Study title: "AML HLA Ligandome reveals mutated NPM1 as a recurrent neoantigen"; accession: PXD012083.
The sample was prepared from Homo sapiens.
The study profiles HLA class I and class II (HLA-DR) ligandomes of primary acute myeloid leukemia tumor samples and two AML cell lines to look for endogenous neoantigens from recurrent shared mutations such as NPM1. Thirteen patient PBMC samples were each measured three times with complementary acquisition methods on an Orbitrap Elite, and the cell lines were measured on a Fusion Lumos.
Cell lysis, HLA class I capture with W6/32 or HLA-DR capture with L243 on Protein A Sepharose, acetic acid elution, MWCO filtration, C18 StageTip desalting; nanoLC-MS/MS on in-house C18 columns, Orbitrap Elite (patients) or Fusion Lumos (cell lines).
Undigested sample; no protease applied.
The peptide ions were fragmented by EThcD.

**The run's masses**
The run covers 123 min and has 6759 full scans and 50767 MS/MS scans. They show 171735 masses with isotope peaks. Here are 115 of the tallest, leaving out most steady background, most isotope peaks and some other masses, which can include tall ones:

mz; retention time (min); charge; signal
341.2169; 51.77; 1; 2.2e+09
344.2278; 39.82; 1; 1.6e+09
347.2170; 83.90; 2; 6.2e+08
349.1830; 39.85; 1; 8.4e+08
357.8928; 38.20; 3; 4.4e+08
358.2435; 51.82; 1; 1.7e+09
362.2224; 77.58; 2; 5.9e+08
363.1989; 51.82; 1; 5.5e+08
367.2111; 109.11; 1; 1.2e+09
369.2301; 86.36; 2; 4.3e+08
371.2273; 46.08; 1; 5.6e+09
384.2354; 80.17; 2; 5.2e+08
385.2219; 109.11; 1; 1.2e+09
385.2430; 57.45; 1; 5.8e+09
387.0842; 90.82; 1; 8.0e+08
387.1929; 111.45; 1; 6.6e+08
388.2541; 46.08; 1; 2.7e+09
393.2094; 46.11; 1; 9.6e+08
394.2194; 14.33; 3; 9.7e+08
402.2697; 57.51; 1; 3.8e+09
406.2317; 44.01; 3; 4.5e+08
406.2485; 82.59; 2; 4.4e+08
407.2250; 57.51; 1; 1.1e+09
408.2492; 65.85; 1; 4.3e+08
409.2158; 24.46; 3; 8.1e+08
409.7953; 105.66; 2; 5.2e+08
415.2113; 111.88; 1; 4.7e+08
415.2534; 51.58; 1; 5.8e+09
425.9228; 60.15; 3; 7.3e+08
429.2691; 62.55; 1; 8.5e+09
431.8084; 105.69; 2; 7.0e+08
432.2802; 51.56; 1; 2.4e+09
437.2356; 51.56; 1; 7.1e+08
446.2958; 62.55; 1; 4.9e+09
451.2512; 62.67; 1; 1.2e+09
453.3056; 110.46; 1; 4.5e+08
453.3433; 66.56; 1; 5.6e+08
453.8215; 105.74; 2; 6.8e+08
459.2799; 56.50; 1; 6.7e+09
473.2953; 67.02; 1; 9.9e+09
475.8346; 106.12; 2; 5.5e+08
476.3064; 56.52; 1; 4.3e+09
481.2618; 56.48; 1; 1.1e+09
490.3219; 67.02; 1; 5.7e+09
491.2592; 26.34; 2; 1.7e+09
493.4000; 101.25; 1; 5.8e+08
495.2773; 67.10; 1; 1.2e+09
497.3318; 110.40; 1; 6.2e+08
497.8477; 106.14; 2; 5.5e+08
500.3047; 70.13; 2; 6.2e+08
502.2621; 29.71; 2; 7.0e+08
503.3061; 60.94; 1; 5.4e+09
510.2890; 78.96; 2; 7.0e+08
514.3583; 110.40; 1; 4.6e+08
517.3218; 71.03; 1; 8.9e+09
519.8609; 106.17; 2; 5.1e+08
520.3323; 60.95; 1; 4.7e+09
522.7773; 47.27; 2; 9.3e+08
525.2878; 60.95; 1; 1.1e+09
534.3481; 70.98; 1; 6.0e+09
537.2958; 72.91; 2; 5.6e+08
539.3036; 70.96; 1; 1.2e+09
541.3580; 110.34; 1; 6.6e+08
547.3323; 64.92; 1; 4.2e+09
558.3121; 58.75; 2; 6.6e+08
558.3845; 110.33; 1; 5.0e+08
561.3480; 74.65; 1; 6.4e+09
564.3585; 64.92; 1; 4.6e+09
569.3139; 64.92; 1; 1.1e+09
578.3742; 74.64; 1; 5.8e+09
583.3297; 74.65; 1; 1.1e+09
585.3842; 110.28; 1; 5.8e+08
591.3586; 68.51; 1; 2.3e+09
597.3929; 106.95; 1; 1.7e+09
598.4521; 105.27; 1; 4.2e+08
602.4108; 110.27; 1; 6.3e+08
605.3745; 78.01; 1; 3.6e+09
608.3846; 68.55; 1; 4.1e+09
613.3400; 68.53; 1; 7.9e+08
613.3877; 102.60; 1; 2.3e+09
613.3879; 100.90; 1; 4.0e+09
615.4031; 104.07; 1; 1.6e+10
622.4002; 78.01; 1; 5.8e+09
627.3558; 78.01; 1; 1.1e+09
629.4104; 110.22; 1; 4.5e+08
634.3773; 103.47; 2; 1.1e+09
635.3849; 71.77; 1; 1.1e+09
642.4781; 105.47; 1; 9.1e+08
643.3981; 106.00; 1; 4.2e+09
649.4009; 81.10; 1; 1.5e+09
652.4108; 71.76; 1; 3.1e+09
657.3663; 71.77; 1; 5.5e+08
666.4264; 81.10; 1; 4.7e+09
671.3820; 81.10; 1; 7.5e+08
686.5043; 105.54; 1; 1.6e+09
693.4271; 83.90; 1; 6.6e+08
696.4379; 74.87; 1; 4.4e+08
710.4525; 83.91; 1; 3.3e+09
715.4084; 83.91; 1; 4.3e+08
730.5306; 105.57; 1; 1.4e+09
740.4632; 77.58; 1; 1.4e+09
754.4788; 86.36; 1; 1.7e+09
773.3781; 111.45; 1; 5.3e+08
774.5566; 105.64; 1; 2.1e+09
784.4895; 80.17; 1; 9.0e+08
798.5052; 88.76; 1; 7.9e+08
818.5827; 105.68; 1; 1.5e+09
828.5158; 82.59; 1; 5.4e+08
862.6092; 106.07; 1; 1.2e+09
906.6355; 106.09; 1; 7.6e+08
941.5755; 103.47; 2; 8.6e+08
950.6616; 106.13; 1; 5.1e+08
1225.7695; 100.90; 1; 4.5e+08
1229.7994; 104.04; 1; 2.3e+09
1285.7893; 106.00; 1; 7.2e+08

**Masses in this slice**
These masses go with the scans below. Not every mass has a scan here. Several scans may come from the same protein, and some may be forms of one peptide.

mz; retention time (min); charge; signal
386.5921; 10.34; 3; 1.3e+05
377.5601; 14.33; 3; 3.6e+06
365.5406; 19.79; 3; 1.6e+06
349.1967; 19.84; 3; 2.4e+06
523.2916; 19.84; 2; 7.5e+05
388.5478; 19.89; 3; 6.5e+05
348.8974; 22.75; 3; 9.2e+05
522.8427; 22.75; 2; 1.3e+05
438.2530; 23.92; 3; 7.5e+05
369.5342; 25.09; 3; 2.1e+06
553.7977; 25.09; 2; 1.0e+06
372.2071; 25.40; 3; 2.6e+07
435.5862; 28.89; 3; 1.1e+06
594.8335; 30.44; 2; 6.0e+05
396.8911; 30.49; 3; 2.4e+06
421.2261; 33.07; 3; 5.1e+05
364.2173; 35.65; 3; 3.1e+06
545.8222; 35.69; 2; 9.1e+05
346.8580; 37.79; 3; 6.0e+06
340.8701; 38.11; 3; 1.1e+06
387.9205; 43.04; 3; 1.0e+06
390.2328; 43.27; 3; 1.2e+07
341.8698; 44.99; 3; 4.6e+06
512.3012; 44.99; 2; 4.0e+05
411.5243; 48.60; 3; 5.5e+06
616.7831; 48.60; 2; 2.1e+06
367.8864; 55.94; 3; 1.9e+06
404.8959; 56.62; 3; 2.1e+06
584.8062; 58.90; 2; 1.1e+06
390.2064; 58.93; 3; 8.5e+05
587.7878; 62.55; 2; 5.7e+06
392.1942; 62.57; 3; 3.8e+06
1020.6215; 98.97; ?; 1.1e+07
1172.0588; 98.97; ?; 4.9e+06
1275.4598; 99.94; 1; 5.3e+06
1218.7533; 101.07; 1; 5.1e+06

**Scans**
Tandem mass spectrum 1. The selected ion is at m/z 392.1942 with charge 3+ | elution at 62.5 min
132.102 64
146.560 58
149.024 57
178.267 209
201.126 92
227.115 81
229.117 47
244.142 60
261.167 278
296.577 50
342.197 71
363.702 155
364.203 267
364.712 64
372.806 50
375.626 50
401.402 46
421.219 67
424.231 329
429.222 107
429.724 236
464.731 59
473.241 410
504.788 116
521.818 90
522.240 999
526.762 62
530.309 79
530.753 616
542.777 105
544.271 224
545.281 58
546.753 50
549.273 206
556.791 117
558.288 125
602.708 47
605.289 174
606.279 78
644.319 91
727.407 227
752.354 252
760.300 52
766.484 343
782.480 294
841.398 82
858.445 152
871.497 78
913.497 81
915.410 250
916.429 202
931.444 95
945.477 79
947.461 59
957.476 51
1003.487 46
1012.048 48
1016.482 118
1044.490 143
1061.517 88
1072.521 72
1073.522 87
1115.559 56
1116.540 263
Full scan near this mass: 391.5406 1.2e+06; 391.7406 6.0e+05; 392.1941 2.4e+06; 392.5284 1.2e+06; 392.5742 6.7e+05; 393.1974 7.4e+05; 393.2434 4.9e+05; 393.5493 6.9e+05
Fragment matches: 132.102 -> y1 +I, 931.444 -> y7, 544.271 -> y8^2 +R, 605.289 -> z5, 752.354 -> z6 +F, 915.410 -> z7 +Y, 244.142 -> b2 +SR, 841.398 -> b6, 421.219 -> b6^2, 464.731 -> b7^2 +S, 522.240 -> b8^2 +D, 261.167 -> c2 +SR, 424.231 -> c3 +Y, 727.407 -> c5 +FR, 364.203 -> c5^2, 858.445 -> c6 +M, 429.724 -> c6^2, 945.477 -> c7 +S, 473.241 -> c7^2, 530.753 -> c8^2 +D, 229.117 -> y2-H2O, 916.429 -> z7+H, 1072.521 -> z8+H, 227.115 -> b2-NH3, 1073.522 -> z8+H+i
Ranked matches:
1) SRYFRMSDI (99%)

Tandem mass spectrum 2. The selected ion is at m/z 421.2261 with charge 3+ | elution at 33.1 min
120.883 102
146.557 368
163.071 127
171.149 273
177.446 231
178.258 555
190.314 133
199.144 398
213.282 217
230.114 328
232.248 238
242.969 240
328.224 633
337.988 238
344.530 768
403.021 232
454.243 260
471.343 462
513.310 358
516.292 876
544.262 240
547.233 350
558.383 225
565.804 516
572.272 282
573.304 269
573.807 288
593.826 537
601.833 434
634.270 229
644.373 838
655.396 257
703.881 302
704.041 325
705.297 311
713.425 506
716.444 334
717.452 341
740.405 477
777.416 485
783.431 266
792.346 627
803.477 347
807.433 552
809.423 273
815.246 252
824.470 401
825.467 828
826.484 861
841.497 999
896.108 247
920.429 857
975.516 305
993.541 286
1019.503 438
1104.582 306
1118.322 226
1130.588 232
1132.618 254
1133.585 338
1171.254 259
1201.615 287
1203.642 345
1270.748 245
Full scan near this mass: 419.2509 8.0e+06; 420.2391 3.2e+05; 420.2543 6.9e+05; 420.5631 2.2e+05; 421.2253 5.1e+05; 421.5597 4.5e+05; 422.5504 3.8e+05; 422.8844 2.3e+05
Fragment matches: 516.292 -> y10^2, 344.530 -> y10^3, 1132.618 -> y11 +T, 471.343 -> z4, 558.383 -> z5 +S, 716.444 -> z7 +SA, 803.477 -> z8 +S, 547.233 -> c5, 634.270 -> c6 +S, 705.297 -> c7 +A, 792.346 -> c8 +S, 920.429 -> c9 +K, 1019.503 -> c10 +V, 717.452 -> z7+H
Ranked matches:
1) ETPDSSASKVLK (99%)

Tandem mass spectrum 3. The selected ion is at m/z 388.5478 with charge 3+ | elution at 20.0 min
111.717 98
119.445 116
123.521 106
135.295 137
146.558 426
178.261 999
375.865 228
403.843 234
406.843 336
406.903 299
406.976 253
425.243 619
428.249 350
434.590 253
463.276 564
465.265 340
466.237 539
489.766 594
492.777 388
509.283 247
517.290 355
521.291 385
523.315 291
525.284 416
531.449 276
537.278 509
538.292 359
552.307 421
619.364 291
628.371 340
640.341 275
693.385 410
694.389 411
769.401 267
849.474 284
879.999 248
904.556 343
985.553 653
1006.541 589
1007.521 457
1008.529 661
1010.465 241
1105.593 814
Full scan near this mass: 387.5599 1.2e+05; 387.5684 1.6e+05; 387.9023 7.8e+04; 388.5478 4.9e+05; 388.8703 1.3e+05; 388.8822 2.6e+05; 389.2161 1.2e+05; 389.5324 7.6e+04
Fragment matches: 628.371 -> z5, 428.249 -> z7^2 +RA, 492.777 -> z8^2 +E, 466.237 -> c3 +YER, 537.278 -> c4 +A, 693.385 -> c5 +R, 849.474 -> c6 +R, 425.243 -> c6^2, 489.766 -> c7^2 +E, 525.284 -> c8^2 +A, 985.553 -> z8+H
Ranked matches:
1) YERARREAL (99%)

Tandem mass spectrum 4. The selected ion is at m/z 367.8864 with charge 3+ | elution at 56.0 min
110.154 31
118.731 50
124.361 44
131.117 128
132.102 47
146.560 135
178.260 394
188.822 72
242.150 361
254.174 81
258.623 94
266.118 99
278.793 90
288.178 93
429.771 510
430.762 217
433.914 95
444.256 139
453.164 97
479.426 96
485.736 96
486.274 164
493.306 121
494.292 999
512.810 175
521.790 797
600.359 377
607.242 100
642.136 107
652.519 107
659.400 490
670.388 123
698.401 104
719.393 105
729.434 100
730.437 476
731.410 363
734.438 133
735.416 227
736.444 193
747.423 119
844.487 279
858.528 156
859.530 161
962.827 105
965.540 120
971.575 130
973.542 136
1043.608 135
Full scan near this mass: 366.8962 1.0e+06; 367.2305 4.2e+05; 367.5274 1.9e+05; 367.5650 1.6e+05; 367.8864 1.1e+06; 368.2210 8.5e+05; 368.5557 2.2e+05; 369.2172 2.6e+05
Fragment matches: 132.102 -> y1 +L, 747.423 -> y6, 430.762 -> y7^2 +L, 444.256 -> z4, 600.359 -> z5 +R, 731.410 -> z6 +M, 844.487 -> z7 +L, 242.150 -> b2 +LQ, 486.274 -> b4 +LM, 131.117 -> c1 +L, 659.400 -> c5, 730.437 -> c6 +A, 858.528 -> c7 +K, 429.771 -> c7^2, 494.292 -> c8^2 +E, 729.434 -> c6-H, 859.530 -> c7+i
Ranked matches:
1) LQLMRAKEL (99%)

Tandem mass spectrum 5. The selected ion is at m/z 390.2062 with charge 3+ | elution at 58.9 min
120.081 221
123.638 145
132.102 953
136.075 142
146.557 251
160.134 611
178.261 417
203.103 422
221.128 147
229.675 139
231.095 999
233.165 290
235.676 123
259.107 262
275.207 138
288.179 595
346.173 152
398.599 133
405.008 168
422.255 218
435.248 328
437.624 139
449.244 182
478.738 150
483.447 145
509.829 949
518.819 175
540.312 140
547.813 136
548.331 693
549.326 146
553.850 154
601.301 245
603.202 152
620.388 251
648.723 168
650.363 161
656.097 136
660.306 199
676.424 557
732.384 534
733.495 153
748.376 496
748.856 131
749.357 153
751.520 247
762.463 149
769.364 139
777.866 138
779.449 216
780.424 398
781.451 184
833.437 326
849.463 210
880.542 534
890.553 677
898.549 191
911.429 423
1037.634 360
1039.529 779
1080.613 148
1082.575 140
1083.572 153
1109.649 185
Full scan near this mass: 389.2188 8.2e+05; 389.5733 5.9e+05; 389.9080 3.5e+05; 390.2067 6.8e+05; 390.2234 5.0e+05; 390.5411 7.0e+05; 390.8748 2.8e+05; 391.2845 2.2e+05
Fragment matches: 275.207 -> y2 +KK, 849.463 -> y6, 422.255 -> z3 +YKK, 732.384 -> z5 +YF, 833.437 -> z6 +T, 601.301 -> c5, 748.376 -> c6 +F, 911.429 -> c7 +Y, 1039.529 -> c8 +K, 120.081 -> F immonium, 136.075 -> Y immonium
Ranked matches:
1) ATFTYFYKK (99%)

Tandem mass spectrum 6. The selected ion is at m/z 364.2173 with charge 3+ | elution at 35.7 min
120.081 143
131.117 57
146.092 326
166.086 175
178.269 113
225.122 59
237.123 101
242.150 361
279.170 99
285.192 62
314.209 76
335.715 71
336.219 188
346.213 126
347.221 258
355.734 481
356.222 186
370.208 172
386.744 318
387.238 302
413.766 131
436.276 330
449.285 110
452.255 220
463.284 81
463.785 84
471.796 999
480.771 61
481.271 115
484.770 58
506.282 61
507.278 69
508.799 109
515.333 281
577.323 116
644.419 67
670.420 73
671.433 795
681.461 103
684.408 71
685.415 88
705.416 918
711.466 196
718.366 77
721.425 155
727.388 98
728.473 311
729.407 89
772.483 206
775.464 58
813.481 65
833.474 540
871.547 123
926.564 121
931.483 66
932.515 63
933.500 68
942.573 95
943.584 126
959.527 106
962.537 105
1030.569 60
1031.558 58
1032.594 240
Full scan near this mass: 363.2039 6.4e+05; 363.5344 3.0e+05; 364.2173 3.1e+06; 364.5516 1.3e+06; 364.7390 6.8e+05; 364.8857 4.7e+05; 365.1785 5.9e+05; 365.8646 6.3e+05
Fragment matches: 166.086 -> y1 +F, 237.123 -> y2 +A, 577.323 -> z5, 705.416 -> z6 +K, 833.474 -> z7 +Q, 481.271 -> z8^2 +Q, 242.150 -> b2 +IQ, 370.208 -> b3 +Q, 463.284 -> b8^2, 131.117 -> c1 +I, 387.238 -> c3 +QQ, 515.333 -> c4 +K, 671.433 -> c5 +R, 336.219 -> c5^2, 772.483 -> c6 +T, 386.744 -> c6^2, 871.547 -> c7 +V, 436.276 -> c7^2, 471.796 -> c8^2 +A, 480.771 -> y8-NH3^2, 962.537 -> z8+H, 225.122 -> b2-NH3, 670.420 -> c5-H, 120.081 -> F immonium, 463.785 -> b8^2+i
Ranked matches:
1) IQQKRTVAF (99%)

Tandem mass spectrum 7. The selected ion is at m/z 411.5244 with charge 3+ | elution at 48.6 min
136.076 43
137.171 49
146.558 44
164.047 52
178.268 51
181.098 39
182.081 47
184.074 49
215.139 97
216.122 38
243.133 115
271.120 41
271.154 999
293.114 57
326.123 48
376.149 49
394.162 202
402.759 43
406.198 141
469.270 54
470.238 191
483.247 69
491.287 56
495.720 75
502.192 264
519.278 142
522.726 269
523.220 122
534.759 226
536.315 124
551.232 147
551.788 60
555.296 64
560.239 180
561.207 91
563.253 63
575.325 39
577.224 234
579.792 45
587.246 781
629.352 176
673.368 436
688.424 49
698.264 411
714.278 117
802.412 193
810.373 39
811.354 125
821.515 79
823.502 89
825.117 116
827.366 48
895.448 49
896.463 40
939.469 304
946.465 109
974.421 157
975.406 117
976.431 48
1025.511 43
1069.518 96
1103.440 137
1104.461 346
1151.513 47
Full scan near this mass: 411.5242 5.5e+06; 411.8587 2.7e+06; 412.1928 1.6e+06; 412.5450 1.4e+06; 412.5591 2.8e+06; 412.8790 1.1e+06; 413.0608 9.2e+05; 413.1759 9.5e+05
Fragment matches: 182.081 -> y1 +Y, 577.224 -> y4 +EHE, 714.278 -> y5 +H, 827.366 -> y6 +I, 495.720 -> y7^2 +Y, 560.239 -> y8^2 +E, 561.207 -> z4, 698.264 -> z5 +H, 811.354 -> z6 +I, 974.421 -> z7 +Y, 1103.440 -> z8 +E, 243.133 -> b2 +LE, 406.198 -> b3 +Y, 519.278 -> b4 +I, 536.315 -> c4, 673.368 -> c5 +H, 802.412 -> c6 +E, 939.469 -> c7 +H, 470.238 -> c7^2, 534.759 -> c8^2 +E, 293.114 -> y2-H2O, 551.232 -> y8-H2O^2, 1104.461 -> z8+H, 215.139 -> a2, 491.287 -> a4, 136.076 -> Y immonium
Ranked matches:
1) LEYIHEHEY (99%)

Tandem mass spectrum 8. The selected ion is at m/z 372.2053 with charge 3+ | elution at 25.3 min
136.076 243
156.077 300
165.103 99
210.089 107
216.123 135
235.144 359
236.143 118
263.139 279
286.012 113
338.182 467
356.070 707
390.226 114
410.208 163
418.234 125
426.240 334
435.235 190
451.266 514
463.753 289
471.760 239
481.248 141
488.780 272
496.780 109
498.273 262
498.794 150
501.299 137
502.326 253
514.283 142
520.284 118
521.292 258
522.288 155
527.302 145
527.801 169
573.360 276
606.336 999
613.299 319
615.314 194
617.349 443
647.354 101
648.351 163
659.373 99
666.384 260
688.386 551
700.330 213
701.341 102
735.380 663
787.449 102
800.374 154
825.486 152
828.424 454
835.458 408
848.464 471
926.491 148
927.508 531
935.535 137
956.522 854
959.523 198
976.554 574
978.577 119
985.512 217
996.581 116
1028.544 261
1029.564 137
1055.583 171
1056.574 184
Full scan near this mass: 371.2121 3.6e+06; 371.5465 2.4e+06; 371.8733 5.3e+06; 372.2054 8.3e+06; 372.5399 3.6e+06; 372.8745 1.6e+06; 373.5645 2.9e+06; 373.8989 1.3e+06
Fragment matches: 156.077 -> y1 +H, 390.226 -> y6^2, 471.760 -> y7^2 +Y, 522.288 -> y8^2 +T, 666.384 -> z5, 926.491 -> z7 +YP, 463.753 -> z7^2, 514.283 -> z8^2 +T, 959.523 -> b8, 606.336 -> c5, 735.380 -> c6 +E, 848.464 -> c7 +L, 976.554 -> c8 +K, 488.780 -> c8^2, 927.508 -> z7+H, 700.330 -> b6-H2O, 136.076 -> Y immonium
Ranked matches:
1) ATYPRELKH (99%)

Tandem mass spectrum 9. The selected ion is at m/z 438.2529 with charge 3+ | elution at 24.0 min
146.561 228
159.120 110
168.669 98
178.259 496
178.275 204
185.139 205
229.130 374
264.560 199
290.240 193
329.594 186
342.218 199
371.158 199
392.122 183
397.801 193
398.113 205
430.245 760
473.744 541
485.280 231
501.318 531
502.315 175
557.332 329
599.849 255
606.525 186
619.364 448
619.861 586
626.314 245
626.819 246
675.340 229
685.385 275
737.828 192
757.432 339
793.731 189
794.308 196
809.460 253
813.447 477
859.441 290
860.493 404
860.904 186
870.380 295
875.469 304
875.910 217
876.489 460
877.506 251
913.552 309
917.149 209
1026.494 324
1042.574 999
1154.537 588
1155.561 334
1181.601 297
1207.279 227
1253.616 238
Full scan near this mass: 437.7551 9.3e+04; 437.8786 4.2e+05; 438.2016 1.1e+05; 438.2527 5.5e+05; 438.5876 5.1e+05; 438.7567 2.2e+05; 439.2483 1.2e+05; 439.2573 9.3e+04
Fragment matches: 557.332 -> z4, 685.385 -> z5 +Q, 813.447 -> z6 +Q, 485.280 -> z7^2 +R, 501.318 -> c4, 757.432 -> c6 +QQ, 1042.574 -> c8 +RE, 599.849 -> c9^2 +R
Ranked matches:
1) EVVRQQRERL (99%)

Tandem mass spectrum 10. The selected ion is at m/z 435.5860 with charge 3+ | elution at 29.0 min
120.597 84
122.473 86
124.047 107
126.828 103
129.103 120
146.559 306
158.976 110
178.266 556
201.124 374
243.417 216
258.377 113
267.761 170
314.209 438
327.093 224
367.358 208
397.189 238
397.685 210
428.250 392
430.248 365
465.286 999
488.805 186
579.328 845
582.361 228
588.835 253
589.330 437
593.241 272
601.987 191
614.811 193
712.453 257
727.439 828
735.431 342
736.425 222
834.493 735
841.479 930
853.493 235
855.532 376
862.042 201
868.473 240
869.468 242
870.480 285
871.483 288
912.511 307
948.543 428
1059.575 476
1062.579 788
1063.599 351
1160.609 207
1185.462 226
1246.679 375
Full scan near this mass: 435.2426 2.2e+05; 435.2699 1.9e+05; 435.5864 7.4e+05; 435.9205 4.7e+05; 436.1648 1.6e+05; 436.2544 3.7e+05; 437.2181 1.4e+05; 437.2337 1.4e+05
Fragment matches: 588.835 -> y10^2, 727.439 -> z6, 841.479 -> z7 +N, 912.511 -> z8 +A, 1059.575 -> z9 +F, 1160.609 -> z10 +T, 465.286 -> c4, 579.328 -> c5 +N, 735.431 -> c6 +R, 834.493 -> c7 +V, 948.543 -> c8 +N, 1062.579 -> c9 +N, 129.103 -> y1-H2O, 430.248 -> b4-H2O
Ranked matches:
1) KTFANRVNNLK (99%)

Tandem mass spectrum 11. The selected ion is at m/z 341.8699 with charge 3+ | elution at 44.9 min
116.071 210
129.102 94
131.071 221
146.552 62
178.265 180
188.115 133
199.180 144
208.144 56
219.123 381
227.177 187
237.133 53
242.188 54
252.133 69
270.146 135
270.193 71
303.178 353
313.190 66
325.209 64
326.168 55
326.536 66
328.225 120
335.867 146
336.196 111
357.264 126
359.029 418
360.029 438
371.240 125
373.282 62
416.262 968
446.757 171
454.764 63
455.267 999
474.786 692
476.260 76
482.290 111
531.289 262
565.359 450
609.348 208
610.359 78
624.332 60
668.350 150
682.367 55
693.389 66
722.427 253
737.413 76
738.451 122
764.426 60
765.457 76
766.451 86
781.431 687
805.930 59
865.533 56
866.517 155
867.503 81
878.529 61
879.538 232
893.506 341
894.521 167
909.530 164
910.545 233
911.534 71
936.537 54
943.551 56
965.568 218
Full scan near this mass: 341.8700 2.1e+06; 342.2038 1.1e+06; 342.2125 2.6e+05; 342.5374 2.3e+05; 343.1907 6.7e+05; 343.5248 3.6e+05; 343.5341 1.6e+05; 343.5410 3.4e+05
Fragment matches: 373.282 -> y3 +IKL, 313.190 -> y5^2 +DH, 738.451 -> y6 +I, 357.264 -> z3 +IKL, 609.348 -> z5 +DH, 722.427 -> z6 +I, 878.529 -> z7 +R, 326.168 -> b5^2, 446.757 -> b7^2 +IK, 303.178 -> c2 +ER, 416.262 -> c3 +I, 531.289 -> c4 +D, 668.350 -> c5 +H, 781.431 -> c6 +I, 909.530 -> c7 +K, 455.267 -> c7^2, 242.188 -> y2-H2O, 610.359 -> z5+H, 879.538 -> z7+H, 371.240 -> a3, 335.867 -> precursor-H2O^3, 336.196 -> precursor-NH3^3, 270.193 -> int(RI)
Ranked matches:
1) ERIDHIKL (95%)

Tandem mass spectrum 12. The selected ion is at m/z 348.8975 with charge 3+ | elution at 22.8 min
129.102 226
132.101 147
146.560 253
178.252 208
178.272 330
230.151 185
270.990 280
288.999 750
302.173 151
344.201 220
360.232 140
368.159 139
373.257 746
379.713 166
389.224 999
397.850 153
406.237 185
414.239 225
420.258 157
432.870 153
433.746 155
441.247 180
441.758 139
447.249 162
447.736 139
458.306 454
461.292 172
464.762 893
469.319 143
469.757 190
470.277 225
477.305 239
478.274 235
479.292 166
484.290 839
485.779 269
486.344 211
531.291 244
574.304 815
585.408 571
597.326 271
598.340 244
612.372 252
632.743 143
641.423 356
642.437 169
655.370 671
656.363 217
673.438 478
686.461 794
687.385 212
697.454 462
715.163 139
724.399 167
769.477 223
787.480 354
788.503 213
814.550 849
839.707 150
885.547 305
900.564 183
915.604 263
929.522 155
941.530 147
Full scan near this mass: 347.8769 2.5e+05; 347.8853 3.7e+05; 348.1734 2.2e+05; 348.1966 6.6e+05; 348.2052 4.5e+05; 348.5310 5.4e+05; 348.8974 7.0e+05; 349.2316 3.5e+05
Fragment matches: 477.305 -> y4, 360.232 -> z3 +KTK, 461.292 -> z4 +T, 673.438 -> z6 +LV, 787.480 -> z7 +N, 900.564 -> z8 +L, 469.319 -> b4, 373.257 -> c3 +KLN, 486.344 -> c4 +L, 585.408 -> c5 +V, 686.461 -> c6 +T, 814.550 -> c7 +K, 915.604 -> c8 +T, 458.306 -> c8^2, 129.102 -> y1-H2O, 230.151 -> y2-H2O
Ranked matches:
1) KLNLVTKTK (99%)

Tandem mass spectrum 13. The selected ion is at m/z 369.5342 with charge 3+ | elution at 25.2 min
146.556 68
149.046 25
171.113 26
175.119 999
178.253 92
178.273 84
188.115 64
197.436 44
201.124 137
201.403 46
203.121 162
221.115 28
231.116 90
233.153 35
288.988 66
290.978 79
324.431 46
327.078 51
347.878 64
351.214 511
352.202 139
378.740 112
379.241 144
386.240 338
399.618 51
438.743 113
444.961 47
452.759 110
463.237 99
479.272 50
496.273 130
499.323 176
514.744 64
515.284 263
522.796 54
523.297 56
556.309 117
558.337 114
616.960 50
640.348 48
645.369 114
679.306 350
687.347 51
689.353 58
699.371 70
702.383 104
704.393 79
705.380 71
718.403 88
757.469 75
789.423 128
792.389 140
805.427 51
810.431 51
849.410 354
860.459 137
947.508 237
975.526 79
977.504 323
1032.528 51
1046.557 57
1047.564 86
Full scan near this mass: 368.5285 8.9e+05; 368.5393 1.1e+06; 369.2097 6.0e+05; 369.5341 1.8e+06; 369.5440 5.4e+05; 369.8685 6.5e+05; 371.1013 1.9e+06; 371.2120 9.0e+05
Fragment matches: 718.403 -> y7, 438.743 -> y9^2 +AS, 558.337 -> z5, 645.369 -> z6 +S, 702.383 -> z7 +G, 789.423 -> z8 +S, 860.459 -> z9 +A, 231.116 -> b2 +MV, 463.237 -> c5, 679.306 -> c7 +SE, 792.389 -> c8 +L, 849.410 -> c9 +G, 977.504 -> c10 +K, 479.272 -> y10-H2O^2, 203.121 -> a2
Ranked matches:
1) MVASGSELGKK (99%)

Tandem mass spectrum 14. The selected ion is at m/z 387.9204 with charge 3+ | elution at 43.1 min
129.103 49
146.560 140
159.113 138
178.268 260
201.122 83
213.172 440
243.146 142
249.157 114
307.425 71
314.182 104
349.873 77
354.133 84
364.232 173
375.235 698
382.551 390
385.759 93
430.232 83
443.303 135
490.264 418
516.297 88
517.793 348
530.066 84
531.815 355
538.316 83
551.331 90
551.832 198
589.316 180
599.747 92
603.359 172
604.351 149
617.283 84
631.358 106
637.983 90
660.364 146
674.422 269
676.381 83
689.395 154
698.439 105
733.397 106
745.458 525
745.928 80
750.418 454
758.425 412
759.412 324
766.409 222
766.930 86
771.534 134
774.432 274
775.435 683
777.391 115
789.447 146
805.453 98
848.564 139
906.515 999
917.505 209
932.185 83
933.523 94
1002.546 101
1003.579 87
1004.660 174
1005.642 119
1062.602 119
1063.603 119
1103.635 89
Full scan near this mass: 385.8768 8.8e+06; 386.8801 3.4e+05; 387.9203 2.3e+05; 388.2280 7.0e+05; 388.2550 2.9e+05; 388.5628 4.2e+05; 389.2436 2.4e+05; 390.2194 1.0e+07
Fragment matches: 443.303 -> z3 +KRR, 385.759 -> z6^2 +LIT, 848.564 -> c7, 1004.660 -> c8 +R, 249.157 -> a2
Ranked matches:
1) YIVLITKRR (80%)

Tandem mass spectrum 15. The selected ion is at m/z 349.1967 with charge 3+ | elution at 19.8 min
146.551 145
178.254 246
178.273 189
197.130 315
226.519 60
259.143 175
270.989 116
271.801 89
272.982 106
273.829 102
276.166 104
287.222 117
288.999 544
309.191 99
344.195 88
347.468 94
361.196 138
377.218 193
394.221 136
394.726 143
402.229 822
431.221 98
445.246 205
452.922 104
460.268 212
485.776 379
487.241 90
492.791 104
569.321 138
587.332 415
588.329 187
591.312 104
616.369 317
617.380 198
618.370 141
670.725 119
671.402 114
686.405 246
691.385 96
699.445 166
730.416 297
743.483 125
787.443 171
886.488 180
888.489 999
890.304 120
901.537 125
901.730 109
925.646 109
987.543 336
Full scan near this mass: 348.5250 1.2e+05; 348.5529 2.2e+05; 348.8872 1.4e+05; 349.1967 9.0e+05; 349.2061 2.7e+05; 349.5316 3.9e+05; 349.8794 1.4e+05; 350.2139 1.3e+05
Fragment matches: 276.166 -> y2 +TR, 377.218 -> y3 +T, 402.229 -> y7^2, 361.196 -> z3 +TTR, 460.268 -> z4 +V, 616.369 -> z5 +R, 730.416 -> z6 +N, 431.221 -> c4, 587.332 -> c5 +R, 686.405 -> c6 +V, 787.443 -> c7 +T, 394.221 -> c7^2, 888.489 -> c8 +T, 259.143 -> y2-NH3
Ranked matches:
1) EIGNRVTTR (99%)

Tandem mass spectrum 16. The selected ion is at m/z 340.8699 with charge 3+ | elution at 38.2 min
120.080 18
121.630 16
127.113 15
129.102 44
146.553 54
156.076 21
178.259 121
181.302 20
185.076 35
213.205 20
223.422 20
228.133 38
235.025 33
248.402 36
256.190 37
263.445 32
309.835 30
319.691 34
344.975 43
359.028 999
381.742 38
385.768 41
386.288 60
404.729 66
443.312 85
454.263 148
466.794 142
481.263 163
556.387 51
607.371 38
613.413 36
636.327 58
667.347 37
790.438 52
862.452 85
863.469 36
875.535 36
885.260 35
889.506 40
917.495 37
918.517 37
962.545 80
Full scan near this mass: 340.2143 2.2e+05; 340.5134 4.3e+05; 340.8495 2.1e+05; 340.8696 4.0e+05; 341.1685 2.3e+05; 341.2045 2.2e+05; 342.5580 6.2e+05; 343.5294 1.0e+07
Fragment matches: 404.729 -> y7^2, 454.263 -> y8^2 +V, 636.327 -> z6, 386.288 -> c3 +LVR, 443.312 -> c4 +G, 556.387 -> c5 +I, 613.413 -> c6 +G, 466.794 -> c8^2 +RY, 790.438 -> y7-H2O, 889.506 -> y8-H2O
Ranked matches:
1) LVRGIGRYS (99%)

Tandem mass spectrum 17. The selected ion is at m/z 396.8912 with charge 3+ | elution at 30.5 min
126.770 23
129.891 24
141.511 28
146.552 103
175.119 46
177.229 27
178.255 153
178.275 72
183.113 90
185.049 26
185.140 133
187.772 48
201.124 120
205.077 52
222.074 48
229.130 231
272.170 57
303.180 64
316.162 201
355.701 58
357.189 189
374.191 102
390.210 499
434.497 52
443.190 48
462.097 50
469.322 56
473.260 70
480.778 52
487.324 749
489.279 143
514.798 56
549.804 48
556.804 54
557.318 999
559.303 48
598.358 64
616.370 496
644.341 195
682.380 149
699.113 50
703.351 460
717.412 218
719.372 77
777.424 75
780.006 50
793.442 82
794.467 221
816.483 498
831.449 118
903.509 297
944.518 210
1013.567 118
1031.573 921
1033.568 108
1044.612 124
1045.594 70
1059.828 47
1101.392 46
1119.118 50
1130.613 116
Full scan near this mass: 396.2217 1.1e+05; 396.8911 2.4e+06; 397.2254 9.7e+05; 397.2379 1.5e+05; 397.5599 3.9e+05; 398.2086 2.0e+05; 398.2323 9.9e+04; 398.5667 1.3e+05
Fragment matches: 175.119 -> y1 +R, 303.180 -> y2 +Q, 390.210 -> y3 +S, 489.279 -> y4 +V, 719.372 -> y6 +ET, 480.778 -> y8^2 +LK, 374.191 -> z3 +SQR, 473.260 -> z4 +V, 703.351 -> z6 +ET, 831.449 -> z7 +K, 944.518 -> z8 +L, 487.324 -> c4, 616.370 -> c5 +E, 717.412 -> c6 +T, 816.483 -> c7 +V, 903.509 -> c8 +S, 1031.573 -> c9 +Q, 1044.612 -> z9+H, 682.380 -> b6-H2O, 201.124 -> a2
Ranked matches:
1) EVLKETVSQR (99%)

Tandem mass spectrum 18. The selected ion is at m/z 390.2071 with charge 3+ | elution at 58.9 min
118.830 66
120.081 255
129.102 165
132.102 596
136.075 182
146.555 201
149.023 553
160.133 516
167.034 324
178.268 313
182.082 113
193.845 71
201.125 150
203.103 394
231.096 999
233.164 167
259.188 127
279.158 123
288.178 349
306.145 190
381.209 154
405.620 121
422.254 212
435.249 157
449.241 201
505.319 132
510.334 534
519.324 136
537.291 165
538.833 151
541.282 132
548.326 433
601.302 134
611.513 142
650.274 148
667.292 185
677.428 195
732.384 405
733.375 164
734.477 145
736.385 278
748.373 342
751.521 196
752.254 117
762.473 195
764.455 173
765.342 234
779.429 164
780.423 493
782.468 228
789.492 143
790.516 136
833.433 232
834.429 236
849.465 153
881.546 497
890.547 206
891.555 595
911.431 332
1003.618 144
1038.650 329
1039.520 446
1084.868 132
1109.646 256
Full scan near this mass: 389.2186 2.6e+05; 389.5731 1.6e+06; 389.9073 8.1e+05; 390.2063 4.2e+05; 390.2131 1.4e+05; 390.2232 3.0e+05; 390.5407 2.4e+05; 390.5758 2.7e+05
The same precursor as scan 5 and at about the same time. Recurring here: that scan's c5, c6, c7, c8, y6, z3, z5 and z6.
Fragment matches: 849.465 -> y6, 259.188 -> z2 +KK, 422.254 -> z3 +Y, 732.384 -> z5 +YF, 833.433 -> z6 +T, 541.282 -> z8^2 +TF, 601.302 -> c5, 748.373 -> c6 +F, 911.431 -> c7 +Y, 1039.520 -> c8 +K, 129.102 -> y1-H2O, 120.081 -> F immonium, 136.075 -> Y immonium, 834.429 -> z6+i
Ranked matches:
1) ATFTYFYKK (98%)

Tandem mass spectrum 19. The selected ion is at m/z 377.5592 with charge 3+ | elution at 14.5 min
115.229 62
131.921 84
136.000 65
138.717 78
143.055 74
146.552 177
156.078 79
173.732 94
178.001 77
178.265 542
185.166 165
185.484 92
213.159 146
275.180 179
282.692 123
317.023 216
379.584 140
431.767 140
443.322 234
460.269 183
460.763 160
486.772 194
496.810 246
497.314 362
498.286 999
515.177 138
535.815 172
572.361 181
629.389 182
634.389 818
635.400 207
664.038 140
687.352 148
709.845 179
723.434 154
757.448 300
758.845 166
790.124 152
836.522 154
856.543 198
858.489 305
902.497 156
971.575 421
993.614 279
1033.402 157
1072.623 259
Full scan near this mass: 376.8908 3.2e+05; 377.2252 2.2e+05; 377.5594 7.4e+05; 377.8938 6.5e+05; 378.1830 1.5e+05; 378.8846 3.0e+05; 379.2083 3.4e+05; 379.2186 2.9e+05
Fragment matches: 156.078 -> y1 +H, 634.389 -> z5, 902.497 -> z7 +MH, 213.159 -> b2 +VL, 498.286 -> c4, 723.434 -> c6 +KP, 836.522 -> c7 +L, 496.810 -> c8^2 +R, 635.400 -> z5+H, 185.166 -> a2
Ranked matches:
1) VLMHKPLRH (98%)

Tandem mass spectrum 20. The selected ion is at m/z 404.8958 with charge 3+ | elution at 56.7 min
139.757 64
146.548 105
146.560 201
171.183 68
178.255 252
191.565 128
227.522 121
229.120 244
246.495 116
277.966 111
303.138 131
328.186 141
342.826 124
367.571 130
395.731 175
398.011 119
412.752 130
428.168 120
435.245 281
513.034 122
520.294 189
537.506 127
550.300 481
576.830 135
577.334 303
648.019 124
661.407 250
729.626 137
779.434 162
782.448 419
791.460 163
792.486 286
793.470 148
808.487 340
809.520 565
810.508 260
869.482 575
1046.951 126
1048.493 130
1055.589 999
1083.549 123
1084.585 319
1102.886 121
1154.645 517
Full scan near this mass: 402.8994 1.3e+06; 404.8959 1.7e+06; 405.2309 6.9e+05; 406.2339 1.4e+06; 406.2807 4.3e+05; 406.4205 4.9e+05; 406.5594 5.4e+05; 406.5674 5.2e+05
Fragment matches: 661.407 -> y5, 550.300 -> y9^2, 435.245 -> z3 +IYR, 782.448 -> z6 +HPI, 869.482 -> z7 +S, 229.120 -> b2 +ID, 328.186 -> b3 +V, 779.434 -> c7, 1055.589 -> c9 +IY, 1084.585 -> z9+H
Ranked matches:
1) IDVSHPIIYR (99%)

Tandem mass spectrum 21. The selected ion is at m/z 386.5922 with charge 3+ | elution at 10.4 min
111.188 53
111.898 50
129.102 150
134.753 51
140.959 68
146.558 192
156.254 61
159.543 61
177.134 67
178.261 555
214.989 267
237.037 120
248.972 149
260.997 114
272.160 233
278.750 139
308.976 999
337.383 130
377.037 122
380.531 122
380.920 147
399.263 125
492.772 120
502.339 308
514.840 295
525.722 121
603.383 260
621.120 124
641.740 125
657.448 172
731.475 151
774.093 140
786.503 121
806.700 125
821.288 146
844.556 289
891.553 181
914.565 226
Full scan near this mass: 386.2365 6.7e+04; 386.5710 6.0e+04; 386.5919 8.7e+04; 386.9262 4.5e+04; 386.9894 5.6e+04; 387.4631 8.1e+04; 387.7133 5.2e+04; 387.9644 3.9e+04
Fragment matches: 657.448 -> z6, 914.565 -> z8 +KE, 502.339 -> c4, 603.383 -> c5 +T, 731.475 -> c6 +K, 844.556 -> c7 +I, 514.840 -> c9^2 +LA, 129.102 -> y1-H2O, 380.920 -> precursor-NH3^3
Ranked matches:
1) KVKETKILAK (99%)

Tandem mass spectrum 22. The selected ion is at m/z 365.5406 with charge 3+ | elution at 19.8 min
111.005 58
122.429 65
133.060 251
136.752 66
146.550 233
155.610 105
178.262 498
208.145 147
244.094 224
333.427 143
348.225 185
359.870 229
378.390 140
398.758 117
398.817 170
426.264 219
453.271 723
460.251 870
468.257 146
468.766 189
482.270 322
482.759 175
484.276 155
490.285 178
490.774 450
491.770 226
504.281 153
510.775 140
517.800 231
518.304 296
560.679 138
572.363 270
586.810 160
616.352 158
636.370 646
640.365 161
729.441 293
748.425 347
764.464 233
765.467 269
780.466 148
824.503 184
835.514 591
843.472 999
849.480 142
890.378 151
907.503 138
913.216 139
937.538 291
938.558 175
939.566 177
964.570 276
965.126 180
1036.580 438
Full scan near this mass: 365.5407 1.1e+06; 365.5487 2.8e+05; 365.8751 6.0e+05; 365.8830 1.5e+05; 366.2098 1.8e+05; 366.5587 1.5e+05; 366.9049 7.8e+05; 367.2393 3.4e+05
Fragment matches: 426.264 -> y7^2, 490.285 -> y8^2 +Q, 636.370 -> z5, 764.464 -> z6 +K, 835.514 -> z7 +A, 244.094 -> b2 +DQ, 133.060 -> c1 +D, 460.251 -> c4 +QAK, 616.352 -> c5 +R, 729.441 -> c6 +I, 843.472 -> c7 +N, 490.774 -> c8^2 +H, 964.570 -> z8+H, 359.870 -> precursor-NH3^3
Ranked matches:
1) DQAKRINHI (99%)

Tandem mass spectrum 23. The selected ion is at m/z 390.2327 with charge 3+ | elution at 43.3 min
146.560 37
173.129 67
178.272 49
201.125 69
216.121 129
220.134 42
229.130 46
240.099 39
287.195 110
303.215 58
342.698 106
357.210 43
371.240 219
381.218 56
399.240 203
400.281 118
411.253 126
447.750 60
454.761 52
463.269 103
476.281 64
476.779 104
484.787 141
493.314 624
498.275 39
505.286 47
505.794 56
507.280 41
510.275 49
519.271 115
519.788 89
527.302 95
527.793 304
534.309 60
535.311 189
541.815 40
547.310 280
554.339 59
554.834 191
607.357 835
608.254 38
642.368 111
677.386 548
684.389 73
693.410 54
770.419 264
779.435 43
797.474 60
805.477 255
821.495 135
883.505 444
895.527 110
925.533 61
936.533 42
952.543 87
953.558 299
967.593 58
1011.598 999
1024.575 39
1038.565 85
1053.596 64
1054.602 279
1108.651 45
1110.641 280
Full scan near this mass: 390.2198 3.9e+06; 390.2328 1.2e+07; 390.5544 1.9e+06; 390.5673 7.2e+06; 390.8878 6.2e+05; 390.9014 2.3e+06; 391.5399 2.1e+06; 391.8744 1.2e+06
Fragment matches: 303.215 -> y2 +KR, 693.410 -> y5 +NYI, 821.495 -> y6 +K, 411.253 -> y6^2, 484.787 -> y7^2 +F, 535.311 -> y8^2 +T, 357.210 -> y8^3, 287.195 -> z2 +KR, 400.281 -> z3 +I, 677.386 -> z5 +NY, 805.477 -> z6 +K, 952.543 -> z7 +F, 476.779 -> z7^2, 1053.596 -> z8 +T, 527.302 -> z8^2, 201.125 -> b2 +VT, 493.314 -> c4, 607.357 -> c5 +N, 770.419 -> c6 +Y, 883.505 -> c7 +I, 1011.598 -> c8 +K, 953.558 -> z7+H, 1054.602 -> z8+H, 173.129 -> a2
Ranked matches:
1) VTFKNYIKR (99%)

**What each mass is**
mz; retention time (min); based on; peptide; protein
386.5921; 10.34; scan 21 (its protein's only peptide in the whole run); KVKETKILAK; SRFBP1 (rests on one peptide)
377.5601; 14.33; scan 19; VLMHKPLRH; MTOR
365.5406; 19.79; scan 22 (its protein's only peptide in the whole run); DQAKRINHI; HRH2 (rests on one peptide)
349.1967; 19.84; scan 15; EIGNRVTTR; CCNB2
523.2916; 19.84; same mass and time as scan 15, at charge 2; EIGNRVTTR; CCNB2
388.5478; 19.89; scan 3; YERARREAL; TCHP
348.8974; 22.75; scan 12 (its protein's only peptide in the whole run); KLNLVTKTK; WDR20 (rests on one peptide)
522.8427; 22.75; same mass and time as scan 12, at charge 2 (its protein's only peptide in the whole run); KLNLVTKTK; WDR20 (rests on one peptide)
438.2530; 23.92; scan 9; EVVRQQRERL; DCTN1
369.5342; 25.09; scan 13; MVASGSELGKK; AK2
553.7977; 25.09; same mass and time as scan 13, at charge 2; MVASGSELGKK; AK2
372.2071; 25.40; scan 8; ATYPRELKH; DDX31
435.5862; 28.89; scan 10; KTFANRVNNLK; RPRD2
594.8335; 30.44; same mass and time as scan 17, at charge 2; EVLKETVSQR; DCTN1
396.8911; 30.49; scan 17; EVLKETVSQR; DCTN1
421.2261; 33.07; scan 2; ETPDSSASKVLK; DCTN1
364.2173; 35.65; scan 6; IQQKRTVAF; WASHC3
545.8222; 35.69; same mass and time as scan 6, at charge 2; IQQKRTVAF; WASHC3
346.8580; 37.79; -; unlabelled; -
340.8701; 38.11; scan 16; LVRGIGRYS; RPL6
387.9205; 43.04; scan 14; YIVLITKRR (uncertain); FIG4, if the peptide is right
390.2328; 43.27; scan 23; VTFKNYIKR; CSE1L
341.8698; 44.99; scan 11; ERIDHIKL; JAK2
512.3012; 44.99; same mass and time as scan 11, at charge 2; ERIDHIKL; JAK2
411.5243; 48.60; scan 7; LEYIHEHEY; VRK1
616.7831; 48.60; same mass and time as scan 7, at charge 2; LEYIHEHEY; VRK1
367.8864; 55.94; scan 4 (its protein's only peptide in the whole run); LQLMRAKEL; WHAMMP3 (or a close relative) (rests on one peptide)
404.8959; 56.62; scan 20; IDVSHPIIYR; FEM1B
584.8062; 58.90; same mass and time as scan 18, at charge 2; ATFTYFYKK; SQLE
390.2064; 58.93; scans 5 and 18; ATFTYFYKK; SQLE
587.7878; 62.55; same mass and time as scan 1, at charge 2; SRYFRMSDI; TCHP
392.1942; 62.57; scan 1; SRYFRMSDI; TCHP
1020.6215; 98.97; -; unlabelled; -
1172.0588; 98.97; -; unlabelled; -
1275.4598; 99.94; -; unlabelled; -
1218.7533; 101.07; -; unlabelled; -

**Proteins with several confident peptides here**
- Scans 1 and 3: 2 peptides of Trichoplein keratin filament-binding protein (TCHP, Q9BT92). These scans cover residues 38-46 and 191-199 of its 498 residues.
- Scans 2, 9 and 17: 3 peptides of Dynactin subunit 1 (DCTN1, Q14203). These scans cover residues 107-118, 403-412 and 1205-1214 of its 1278 residues.